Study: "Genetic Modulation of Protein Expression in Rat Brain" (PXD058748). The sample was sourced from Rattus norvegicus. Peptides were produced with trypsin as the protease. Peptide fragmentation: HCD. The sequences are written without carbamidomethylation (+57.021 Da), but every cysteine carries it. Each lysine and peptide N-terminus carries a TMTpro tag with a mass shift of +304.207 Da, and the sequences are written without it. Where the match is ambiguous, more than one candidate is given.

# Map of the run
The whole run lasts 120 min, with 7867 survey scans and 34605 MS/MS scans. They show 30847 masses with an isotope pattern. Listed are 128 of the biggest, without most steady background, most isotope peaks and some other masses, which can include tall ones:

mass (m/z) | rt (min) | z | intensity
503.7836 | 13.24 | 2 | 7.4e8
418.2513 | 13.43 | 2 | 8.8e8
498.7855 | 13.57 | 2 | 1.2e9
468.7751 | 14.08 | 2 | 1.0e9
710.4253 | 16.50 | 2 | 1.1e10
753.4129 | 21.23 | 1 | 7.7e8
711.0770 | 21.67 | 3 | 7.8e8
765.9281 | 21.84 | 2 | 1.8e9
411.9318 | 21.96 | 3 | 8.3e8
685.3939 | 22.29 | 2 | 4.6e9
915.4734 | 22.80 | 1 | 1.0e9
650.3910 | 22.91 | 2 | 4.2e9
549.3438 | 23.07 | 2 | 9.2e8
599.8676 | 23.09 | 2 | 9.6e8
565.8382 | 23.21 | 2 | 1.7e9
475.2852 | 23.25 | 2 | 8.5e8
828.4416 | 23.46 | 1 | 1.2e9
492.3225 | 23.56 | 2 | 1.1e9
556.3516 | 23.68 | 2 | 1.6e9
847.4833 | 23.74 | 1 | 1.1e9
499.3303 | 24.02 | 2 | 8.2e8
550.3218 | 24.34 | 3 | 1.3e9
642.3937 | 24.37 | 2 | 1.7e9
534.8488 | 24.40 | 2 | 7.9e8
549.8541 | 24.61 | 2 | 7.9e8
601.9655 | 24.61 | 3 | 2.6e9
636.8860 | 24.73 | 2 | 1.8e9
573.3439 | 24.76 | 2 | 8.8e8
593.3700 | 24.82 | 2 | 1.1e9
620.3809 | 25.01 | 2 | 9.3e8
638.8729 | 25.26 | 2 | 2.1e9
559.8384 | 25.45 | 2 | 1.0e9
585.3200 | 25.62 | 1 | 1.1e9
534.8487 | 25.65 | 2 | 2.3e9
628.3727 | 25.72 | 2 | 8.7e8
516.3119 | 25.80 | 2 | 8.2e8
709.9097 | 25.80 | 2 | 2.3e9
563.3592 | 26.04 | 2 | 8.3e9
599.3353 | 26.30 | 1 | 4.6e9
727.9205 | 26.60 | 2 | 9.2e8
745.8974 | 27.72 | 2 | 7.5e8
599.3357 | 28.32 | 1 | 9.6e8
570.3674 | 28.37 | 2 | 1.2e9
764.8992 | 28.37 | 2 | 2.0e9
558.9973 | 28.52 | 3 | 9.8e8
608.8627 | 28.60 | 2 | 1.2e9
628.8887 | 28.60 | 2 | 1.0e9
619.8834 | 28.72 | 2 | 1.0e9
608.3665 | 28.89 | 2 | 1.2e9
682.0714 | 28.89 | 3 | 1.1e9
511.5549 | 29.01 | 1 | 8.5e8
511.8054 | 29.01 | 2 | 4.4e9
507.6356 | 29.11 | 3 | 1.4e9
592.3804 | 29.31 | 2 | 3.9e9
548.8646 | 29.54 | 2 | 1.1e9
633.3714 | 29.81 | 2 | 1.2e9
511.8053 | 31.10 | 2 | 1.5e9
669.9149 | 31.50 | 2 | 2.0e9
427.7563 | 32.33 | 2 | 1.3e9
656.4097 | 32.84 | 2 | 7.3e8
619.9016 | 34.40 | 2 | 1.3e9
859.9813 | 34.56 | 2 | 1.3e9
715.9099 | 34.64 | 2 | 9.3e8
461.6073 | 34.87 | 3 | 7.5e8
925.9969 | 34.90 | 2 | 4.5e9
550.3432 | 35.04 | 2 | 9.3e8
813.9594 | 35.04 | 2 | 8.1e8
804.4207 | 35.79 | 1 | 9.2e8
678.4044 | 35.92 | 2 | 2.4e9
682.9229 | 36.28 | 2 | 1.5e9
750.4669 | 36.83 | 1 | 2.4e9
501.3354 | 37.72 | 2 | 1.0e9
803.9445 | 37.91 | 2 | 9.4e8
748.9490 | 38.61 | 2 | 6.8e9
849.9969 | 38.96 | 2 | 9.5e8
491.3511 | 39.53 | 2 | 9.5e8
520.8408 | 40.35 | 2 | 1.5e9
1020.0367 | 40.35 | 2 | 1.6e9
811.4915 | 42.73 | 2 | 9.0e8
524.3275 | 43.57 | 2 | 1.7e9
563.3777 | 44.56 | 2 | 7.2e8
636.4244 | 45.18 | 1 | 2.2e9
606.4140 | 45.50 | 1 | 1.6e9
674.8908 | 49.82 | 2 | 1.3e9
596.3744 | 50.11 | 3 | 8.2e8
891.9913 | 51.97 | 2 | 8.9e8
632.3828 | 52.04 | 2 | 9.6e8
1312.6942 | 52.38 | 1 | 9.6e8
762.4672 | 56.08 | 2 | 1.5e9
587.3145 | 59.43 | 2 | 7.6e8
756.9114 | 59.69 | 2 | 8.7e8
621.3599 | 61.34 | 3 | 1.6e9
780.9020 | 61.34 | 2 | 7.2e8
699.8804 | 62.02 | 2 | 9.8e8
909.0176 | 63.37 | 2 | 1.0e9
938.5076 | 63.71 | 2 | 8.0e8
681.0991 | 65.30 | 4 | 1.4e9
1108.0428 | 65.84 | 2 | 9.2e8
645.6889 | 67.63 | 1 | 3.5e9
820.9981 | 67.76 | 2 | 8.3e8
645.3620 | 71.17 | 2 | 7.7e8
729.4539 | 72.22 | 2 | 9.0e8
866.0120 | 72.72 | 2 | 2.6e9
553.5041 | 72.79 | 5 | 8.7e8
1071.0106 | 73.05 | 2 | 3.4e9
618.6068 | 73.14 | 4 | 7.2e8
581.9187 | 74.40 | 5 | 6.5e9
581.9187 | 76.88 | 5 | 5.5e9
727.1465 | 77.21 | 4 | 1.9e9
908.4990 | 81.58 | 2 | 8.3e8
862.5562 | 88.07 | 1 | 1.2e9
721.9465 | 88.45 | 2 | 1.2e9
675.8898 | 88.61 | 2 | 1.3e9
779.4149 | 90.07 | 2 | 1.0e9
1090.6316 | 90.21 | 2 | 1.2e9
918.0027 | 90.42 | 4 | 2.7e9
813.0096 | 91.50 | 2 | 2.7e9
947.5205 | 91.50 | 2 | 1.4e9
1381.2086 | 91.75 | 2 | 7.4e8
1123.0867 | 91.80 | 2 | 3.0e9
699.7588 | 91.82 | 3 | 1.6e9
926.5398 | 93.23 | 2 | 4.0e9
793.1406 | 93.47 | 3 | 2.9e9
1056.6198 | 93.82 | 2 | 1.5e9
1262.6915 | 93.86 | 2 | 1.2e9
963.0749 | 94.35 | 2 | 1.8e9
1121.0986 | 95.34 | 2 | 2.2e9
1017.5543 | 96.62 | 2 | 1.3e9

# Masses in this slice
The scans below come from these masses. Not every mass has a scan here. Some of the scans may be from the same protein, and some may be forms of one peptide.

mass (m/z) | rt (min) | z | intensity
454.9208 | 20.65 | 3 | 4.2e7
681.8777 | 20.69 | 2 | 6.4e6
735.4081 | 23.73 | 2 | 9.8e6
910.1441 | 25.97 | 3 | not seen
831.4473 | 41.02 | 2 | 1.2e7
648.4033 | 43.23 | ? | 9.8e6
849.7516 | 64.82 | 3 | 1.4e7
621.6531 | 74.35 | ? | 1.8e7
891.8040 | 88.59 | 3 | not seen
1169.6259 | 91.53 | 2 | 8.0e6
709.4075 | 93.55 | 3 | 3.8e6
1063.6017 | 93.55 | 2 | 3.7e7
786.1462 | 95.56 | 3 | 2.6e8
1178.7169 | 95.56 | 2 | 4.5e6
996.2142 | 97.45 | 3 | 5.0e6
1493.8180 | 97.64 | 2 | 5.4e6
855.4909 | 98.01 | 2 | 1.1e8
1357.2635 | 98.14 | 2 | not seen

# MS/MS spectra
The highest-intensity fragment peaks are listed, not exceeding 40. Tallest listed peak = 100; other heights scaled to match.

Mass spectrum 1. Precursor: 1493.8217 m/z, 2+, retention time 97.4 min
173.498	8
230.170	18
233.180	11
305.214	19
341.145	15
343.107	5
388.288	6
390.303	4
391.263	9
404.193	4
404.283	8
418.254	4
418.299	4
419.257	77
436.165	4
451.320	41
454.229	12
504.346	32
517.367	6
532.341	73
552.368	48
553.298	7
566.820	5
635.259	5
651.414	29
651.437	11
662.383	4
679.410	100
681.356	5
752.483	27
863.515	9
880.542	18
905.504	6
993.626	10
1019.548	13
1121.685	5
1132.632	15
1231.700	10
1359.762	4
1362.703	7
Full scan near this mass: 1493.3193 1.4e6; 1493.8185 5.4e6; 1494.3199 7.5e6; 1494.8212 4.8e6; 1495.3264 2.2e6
Call: NLFPENLVQACFQQIQTVTK (99%)
Peak labels: whole tag (305.21), int. PEN (341.15), a1 (391.26), int. FQQ (404.19), b1 (419.26), int. CFQ (436.17), y1 (451.32), int. PENL (454.23), a2 (504.35), b2 (532.34), y2 (552.37), int. PENLV (553.30), a3 (651.41), y3 (651.44), b3-17 (662.38), b3 (679.41), int. PENLVQ (681.36), y4 (752.48), y5-17 (863.52), y5 (880.54), b5 (905.50), y6 (993.63), b6 (1019.55), y7 (1121.69), b7 (1132.63), b8 (1231.70), b9 (1359.76)

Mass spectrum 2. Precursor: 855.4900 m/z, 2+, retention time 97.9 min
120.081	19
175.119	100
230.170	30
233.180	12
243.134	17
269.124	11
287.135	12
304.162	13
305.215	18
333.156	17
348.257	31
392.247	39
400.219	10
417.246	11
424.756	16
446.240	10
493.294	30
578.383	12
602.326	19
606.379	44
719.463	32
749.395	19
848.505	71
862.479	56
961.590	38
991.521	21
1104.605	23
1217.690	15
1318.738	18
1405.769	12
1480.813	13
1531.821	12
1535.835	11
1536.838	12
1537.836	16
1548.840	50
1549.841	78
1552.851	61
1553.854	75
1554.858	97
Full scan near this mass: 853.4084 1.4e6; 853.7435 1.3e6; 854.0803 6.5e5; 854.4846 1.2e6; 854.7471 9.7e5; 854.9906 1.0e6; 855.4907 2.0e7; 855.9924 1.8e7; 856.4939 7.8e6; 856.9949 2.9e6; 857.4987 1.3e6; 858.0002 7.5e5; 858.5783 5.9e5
Call: STLLELFGQIER (99%)
Peak labels: immonium F (120.08), y1 (175.12), int. LE (243.13), y2-17 (287.14), y2 (304.16), whole tag (305.22), int. FGQ (333.16), b1 (392.25), y3-17 (400.22), y3 (417.25), int. LFGQ (446.24), b2 (493.29), a3 (578.38), y5 (602.33), b3 (606.38), b4 (719.46), y6 (749.40), b5 (848.51), y7 (862.48), b6 (961.59), y8 (991.52), y9 (1104.61), y10 (1217.69), y11 (1318.74)

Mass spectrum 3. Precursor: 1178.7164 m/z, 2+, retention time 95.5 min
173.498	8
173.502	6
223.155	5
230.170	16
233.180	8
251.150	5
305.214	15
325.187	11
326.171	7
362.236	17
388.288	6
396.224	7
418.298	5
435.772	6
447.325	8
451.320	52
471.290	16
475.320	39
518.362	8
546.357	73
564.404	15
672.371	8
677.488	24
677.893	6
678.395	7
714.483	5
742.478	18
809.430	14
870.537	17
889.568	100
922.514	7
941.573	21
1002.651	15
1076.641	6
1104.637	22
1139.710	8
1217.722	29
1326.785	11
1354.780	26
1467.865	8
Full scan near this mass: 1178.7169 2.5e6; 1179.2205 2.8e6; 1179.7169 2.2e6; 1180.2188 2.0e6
Call: GLAPVQAYLHIPDIIK (99%)
Peak labels: int. LH-28 (223.16), int. LH (251.15), whole tag (305.21), int. PVQ (325.19), int. IPD (326.17), b1 (362.24), int. APVQ (396.22), a2 (447.33), y1 (451.32), b2 (475.32), a3 (518.36), b3 (546.36), y2 (564.40), int. PVQAYL (672.37), y3 (677.49), b10^2 (677.89), b10^2 iso1 (678.40), a5 (714.48), b5 (742.48), b6 (870.54), y5 (889.57), b7 (941.57), y6 (1002.65), a8 (1076.64), b8 (1104.64), y7 (1139.71), b9 (1217.72), a10 (1326.79), b10 (1354.78), b11 (1467.87)

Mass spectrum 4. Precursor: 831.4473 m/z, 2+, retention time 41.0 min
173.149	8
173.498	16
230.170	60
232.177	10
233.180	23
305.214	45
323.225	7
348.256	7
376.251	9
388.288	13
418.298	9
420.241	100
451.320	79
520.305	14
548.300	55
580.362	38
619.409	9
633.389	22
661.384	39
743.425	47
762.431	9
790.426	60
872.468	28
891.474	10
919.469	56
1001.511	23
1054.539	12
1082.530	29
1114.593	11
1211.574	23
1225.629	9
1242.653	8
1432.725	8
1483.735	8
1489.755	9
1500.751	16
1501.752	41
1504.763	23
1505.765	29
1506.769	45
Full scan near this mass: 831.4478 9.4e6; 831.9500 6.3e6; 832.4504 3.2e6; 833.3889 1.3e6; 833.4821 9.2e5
Call: DQLEEYEK (99%)
Peak labels: whole tag (305.21), b1 (420.24), y1 (451.32), a2 (520.31), b2 (548.30), y2 (580.36), a3 (633.39), b3 (661.38), y3 (743.43), a4 (762.43), b4 (790.43), y4 (872.47), a5 (891.47), b5 (919.47), y5 (1001.51), a6 (1054.54), b6 (1082.53), y6 (1114.59), b7 (1211.57), y7-17 (1225.63), y7 (1242.65)

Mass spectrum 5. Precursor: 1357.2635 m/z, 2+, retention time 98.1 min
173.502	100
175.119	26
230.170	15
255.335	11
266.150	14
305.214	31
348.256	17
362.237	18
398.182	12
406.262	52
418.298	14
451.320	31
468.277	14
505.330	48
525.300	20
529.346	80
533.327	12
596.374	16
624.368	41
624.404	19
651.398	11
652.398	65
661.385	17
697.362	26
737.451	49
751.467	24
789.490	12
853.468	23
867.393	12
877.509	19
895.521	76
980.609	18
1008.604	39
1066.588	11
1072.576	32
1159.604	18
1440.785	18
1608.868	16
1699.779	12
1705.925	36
Call: TVFVSGLPPAPALSPPSFDLAGLR (99%)
Peak labels: y1 (175.12), int. PPA (266.15), whole tag (305.21), b1 (406.26), b2 (505.33), y5 (529.35), a3 (624.40), b3 (652.40), b4 (751.47), y17^2 (853.47), b6-18 (877.51), b6 (895.52), a7 (980.61), b7 (1008.60), y10 (1072.58), y11 (1159.60), y14 (1440.79), y16 (1608.87), y17 (1705.93)

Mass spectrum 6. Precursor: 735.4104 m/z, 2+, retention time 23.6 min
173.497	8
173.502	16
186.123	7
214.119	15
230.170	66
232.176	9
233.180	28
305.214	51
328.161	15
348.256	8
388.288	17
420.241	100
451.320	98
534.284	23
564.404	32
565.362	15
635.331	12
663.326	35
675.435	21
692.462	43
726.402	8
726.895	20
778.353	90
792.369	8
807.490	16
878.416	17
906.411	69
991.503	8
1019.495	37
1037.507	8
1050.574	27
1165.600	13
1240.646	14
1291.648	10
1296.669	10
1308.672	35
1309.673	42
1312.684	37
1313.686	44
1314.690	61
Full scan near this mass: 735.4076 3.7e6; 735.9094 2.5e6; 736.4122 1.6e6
Call: DNEDQLK (98%)
Peak labels: whole tag (305.21), b1 (420.24), y1 (451.32), b2 (534.28), y2 (564.40), a3 (635.33), b3 (663.33), y3-17 (675.44), y3 (692.46), parent-18^2 (726.40), parent-17^2 (726.90), b4 (778.35), y4 (807.49), a5 (878.42), b5 (906.41), a6 (991.50), b6 (1019.50), y6 (1050.57)

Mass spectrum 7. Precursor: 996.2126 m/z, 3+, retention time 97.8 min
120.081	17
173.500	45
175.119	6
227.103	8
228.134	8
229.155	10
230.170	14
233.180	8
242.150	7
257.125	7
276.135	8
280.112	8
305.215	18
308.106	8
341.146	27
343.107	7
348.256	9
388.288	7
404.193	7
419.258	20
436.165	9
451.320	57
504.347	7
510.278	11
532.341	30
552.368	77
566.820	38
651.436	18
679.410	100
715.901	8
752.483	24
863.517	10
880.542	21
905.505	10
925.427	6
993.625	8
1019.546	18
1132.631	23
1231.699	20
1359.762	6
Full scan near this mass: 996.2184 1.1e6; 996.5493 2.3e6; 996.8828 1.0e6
The same neutral mass as scan 1, in a different charge state and at about the same time. The peaks in common include that scan's b8, b9, y1, y2, y3, y4, y5 and y6.
Call: NLFPENLVQACFQQIQTVTK (99%)
Peak labels: immonium F (120.08), int. PE (227.10), int. NL (228.13), int. QI (242.15), int. QQ (257.13), int. FQ (276.14), int. CF-28 (280.11), whole tag (305.22), int. CF (308.11), int. PEN (341.15), int. FQQ (404.19), b1 (419.26), int. CFQ (436.17), y1 (451.32), a2 (504.35), b2 (532.34), y2 (552.37), y3 (651.44), b3 (679.41), y4 (752.48), y5-17 (863.52), y5 (880.54), b5 (905.51), y6 (993.63), b6 (1019.55), b7 (1132.63), b8 (1231.70), b9 (1359.76)

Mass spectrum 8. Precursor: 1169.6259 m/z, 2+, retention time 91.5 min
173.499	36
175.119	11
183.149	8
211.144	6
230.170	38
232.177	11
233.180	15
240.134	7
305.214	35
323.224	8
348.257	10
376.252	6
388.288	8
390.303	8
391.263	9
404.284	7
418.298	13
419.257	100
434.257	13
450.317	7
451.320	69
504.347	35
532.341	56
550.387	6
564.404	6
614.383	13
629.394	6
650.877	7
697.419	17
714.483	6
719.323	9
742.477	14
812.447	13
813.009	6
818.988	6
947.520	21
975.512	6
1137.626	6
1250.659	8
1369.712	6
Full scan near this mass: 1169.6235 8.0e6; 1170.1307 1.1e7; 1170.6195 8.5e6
Call: NLPIYSEEIVDM(ox)YK (99%)
Peak labels: int. LP-28 (183.15), int. LP (211.14), whole tag (305.21), a1 (391.26), b1 (419.26), y1 (451.32), a2 (504.35), b2 (532.34), y2 (614.38), b3 (629.39), y3-64 (697.42), a4 (714.48), int. PIYSEE (719.32), b4 (742.48), y4-64 (812.45), y5 (975.51), parent-64^2 (1137.63), b8 (1250.66), y9-64 (1369.71)

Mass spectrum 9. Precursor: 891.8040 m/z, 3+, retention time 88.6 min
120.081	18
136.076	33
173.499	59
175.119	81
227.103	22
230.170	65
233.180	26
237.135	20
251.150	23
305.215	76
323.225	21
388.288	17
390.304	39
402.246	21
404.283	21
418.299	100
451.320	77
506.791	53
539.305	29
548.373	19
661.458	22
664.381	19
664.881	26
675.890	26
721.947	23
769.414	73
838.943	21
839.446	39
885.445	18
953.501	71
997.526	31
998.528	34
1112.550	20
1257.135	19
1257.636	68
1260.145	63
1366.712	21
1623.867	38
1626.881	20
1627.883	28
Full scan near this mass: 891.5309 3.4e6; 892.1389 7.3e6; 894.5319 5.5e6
Call: LPRPEDTLTYADLDMVHLNR (90%)
Peak labels: immonium Y (136.08), y1 (175.12), whole tag (305.22), a1 (390.30), y3 (402.25), b1 (418.30), b6^2 (506.79), y4 (539.31), b9^2 (664.38), b9^2 iso1 (664.88), y6 (769.41), b12^2 (838.94), b12^2 iso1 (839.45), y8 (997.53), y8 iso1 (998.53), y9 (1112.55)

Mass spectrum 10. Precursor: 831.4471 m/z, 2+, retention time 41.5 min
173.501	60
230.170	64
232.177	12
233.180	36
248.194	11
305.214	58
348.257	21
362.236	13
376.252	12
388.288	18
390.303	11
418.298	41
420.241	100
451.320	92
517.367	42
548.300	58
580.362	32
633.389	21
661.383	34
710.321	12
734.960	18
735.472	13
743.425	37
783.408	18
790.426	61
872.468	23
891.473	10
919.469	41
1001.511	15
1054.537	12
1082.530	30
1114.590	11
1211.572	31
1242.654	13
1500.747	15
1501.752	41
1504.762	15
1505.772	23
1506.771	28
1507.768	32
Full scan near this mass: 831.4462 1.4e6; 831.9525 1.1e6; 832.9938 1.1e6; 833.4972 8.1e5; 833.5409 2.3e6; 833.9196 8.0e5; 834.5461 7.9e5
Same precursor as scan 4. The peaks in common include that scan's b7, y1, y2, y3, y4, y5, y6 and y7.
Call: DQLEEYEK (99%)
Peak labels: whole tag (305.21), b1 (420.24), y1 (451.32), b2 (548.30), y2 (580.36), a3 (633.39), b3 (661.38), y3 (743.43), b4 (790.43), y4 (872.47), a5 (891.47), b5 (919.47), y5 (1001.51), a6 (1054.54), b6 (1082.53), y6 (1114.59), b7 (1211.57), y7 (1242.65)

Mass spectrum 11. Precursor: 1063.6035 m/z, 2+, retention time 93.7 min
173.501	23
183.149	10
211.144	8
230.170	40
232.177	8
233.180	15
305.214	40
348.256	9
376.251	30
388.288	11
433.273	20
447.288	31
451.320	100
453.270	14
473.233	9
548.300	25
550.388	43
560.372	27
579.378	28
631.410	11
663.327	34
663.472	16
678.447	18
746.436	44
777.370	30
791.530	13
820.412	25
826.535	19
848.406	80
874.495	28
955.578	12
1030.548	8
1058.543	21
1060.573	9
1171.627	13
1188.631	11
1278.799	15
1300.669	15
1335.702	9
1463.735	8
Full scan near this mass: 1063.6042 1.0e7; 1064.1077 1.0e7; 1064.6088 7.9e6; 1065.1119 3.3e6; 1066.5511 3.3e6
Call: QDDGGAPILEYIVK (99%)
Peak labels: int. PI-28 (183.15), int. PI (211.14), whole tag (305.21), b1 (433.27), y1 (451.32), int. PILE (453.27), b2 (548.30), y2 (550.39), b3 (663.33), y3 (663.47), b5 (777.37), a6 (820.41), y4 (826.54), b6 (848.41), y5 (955.58), a8 (1030.55), b8 (1058.54), b9 (1171.63), y8 (1278.80), b10 (1300.67), b11 (1463.74)

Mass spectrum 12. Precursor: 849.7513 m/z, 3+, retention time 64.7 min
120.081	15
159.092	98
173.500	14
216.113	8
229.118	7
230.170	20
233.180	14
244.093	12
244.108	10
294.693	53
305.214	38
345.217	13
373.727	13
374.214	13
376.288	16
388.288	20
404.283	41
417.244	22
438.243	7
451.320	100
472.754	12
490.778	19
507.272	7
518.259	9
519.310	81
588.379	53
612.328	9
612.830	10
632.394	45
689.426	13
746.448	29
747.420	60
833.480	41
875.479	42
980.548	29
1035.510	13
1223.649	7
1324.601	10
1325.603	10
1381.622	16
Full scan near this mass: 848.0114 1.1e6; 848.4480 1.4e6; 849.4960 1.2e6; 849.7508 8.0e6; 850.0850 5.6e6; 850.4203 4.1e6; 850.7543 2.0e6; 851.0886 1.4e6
Call: VDIDQCSSDGWFSGTHK (99%)
Peak labels: immonium F (120.08), immonium W (159.09), int. GW-28 (216.11), int. DI (229.12), int. DQ (244.09), int. GW (244.11), y2^2 (294.69), whole tag (305.21), y3^2 (345.22), y4^2 (373.73), a1 (376.29), b1 (404.28), y5^2 (417.24), y1 (451.32), y6^2 (490.78), b2 (519.31), y2 (588.38), y8^2 (612.33), y8^2 iso1 (612.83), b3 (632.39), y3 (689.43), y4 (746.45), b4 (747.42), y5 (833.48), b5 (875.48), y6 (980.55), b6 (1035.51), y8 (1223.65), b9 (1324.60), b9 iso1 (1325.60), b10 (1381.62)

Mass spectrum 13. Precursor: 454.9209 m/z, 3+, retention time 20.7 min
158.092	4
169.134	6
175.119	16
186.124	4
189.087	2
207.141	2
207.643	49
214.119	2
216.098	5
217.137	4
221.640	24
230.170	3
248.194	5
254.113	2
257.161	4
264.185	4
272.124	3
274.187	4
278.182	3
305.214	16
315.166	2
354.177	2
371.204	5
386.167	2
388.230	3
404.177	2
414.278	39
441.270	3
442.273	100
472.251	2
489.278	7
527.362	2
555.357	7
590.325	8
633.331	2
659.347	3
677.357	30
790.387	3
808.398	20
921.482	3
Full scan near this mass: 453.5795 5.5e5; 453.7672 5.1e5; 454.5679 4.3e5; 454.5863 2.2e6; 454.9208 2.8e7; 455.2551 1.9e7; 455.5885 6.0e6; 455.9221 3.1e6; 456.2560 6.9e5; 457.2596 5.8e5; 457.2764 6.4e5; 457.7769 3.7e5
Call: HIMSTTNVR (99%)
Peak labels: y1-17 (158.09), y1 (175.12), int. NV-28 (186.12), int. ST (189.09), int. NV (214.12), int. TN (216.10), b1^2 (221.64), y2-17 (257.16), y2 (274.19), b2^2 (278.18), whole tag (305.21), int. TNV (315.17), y3-17 (371.20), y3 (388.23), int. STTN (404.18), a1 (414.28), b1 (442.27), y4-17 (472.25), y4 (489.28), a2 (527.36), b2 (555.36), y5 (590.33), y6-18 (659.35), y6 (677.36), y7-18 (790.39), y7 (808.40), y8 (921.48)

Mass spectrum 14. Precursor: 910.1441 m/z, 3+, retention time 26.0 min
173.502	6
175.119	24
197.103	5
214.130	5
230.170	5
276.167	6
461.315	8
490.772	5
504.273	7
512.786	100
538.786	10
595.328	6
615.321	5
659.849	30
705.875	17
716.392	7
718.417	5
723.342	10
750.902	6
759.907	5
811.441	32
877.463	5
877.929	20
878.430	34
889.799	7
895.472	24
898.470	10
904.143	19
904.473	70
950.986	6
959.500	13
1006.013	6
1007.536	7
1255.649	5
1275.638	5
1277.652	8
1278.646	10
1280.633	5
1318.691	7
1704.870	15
Call: RQEGAETLELSADGRPVTTHTR (99%)
Peak labels: y1 (175.12), int. GR (214.13), y2 (276.17), b1 (461.32), y9-17^2 (504.27), y9^2 (512.79), b7^2 (538.79), b8^2 (595.33), y5 (615.32), b9^2 (659.85), y13^2 (705.88), b10^2 (716.39), b3 (718.42), b11-18^2 (750.90), b11^2 (759.91), y7 (811.44), y16^2 (877.46), parent-18^3 (904.14), parent-17^3 (904.47), b15-17^2 (950.99), b15^2 (959.50), y19^2 (1006.01), y9-17 (1007.54), b21^2 (1277.65), y12-17 (1280.63), b9 (1318.69), b13 (1704.87)

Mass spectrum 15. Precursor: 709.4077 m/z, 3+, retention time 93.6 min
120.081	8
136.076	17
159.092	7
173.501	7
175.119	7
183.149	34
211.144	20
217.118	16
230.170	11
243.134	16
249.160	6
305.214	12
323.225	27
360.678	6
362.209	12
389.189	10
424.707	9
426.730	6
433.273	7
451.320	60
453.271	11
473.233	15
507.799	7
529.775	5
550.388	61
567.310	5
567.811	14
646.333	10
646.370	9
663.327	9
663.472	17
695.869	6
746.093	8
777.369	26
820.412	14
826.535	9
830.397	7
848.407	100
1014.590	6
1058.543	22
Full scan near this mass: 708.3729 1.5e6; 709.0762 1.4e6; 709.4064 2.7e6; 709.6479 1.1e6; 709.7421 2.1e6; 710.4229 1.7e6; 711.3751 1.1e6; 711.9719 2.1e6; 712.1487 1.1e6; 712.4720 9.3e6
Same neutral mass as scan 11, in a different charge state and at about the same time. The peaks in common include scan 11's b3, b5, b6, b8, y1, y2, y3 and y4.
Call: QDDGGAPILEYIVK (99%)
Peak labels: immonium Y (136.08), int. PI-28 (183.15), int. PI (211.14), int. LE (243.13), whole tag (305.21), b1 (433.27), y1 (451.32), int. PILE (453.27), y2 (550.39), b3 (663.33), y3 (663.47), b5 (777.37), a6 (820.41), y4 (826.54), b6-18 (830.40), b6 (848.41), b8 (1058.54)

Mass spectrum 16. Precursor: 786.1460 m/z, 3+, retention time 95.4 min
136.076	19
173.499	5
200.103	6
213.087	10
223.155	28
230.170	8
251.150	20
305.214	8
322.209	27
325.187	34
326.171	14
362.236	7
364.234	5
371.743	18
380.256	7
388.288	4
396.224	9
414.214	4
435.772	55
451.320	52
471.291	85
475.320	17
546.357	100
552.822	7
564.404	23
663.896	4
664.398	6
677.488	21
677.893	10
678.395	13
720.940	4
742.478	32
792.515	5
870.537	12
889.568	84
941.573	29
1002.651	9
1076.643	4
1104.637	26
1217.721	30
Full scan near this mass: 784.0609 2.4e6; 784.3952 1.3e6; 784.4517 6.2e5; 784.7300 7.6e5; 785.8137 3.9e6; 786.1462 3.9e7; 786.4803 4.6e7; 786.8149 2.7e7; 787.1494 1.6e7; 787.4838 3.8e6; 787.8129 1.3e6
Same neutral mass as scan 3, in a different charge state and at about the same time. Shared peaks include that scan's b8, b9, b10^2, y1, y2, y3, y5 and y6.
Call: GLAPVQAYLHIPDIIK (99%)
Peak labels: immonium Y (136.08), int. QA (200.10), int. PD (213.09), int. LH-28 (223.16), int. LH (251.15), whole tag (305.21), int. PVQ (325.19), int. IPD (326.17), b1 (362.24), int. LHI (364.23), int. APVQ (396.22), int. YLH (414.21), y1 (451.32), b2 (475.32), b3 (546.36), y2 (564.40), y3 (677.49), b10^2 (677.89), b10^2 iso1 (678.40), b5 (742.48), y4 (792.52), b6 (870.54), y5 (889.57), b7 (941.57), y6 (1002.65), a8 (1076.64), b8 (1104.64), b9 (1217.72)

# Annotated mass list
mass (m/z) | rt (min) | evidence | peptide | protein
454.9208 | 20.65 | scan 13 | HIMSTTNVR | Slc17a7
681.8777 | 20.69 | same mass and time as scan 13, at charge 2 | HIMSTTNVR | Slc17a7
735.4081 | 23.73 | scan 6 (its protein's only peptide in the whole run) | DNEDQLK | Ksr2 (rests on one peptide)
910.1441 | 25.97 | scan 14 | RQEGAETLELSADGRPVTTHTR | Slc17a7
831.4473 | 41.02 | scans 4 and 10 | DQLEEYEK | Ylpm1
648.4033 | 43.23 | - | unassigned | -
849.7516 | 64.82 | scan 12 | VDIDQCSSDGWFSGTHK | Gpr158
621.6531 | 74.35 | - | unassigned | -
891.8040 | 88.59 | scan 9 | LPRPEDTLTYADLDMVHLNR | Sirpa
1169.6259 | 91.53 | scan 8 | NLPIYSEEIVDM(ox)YK | Myh9
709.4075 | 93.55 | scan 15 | QDDGGAPILEYIVK | Ncam2
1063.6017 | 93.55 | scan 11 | QDDGGAPILEYIVK | Ncam2
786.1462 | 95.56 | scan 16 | GLAPVQAYLHIPDIIK | Pc
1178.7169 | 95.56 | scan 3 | GLAPVQAYLHIPDIIK | Pc
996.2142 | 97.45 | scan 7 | NLFPENLVQACFQQIQTVTK | Slc1a2
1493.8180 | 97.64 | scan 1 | NLFPENLVQACFQQIQTVTK | Slc1a2
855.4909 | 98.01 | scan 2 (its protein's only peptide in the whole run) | STLLELFGQIER | Wdr37 (rests on one peptide)
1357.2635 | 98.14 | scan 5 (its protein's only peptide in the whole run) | TVFVSGLPPAPALSPPSFDLAGLR | Mrps30 (rests on one peptide)

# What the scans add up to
- Scans 13 and 14: 2 peptides of Vesicular glutamate transporter 1 (Slc17a7, Q62634). These scans cover residues 26-47 and 369-377 of its 560 residues.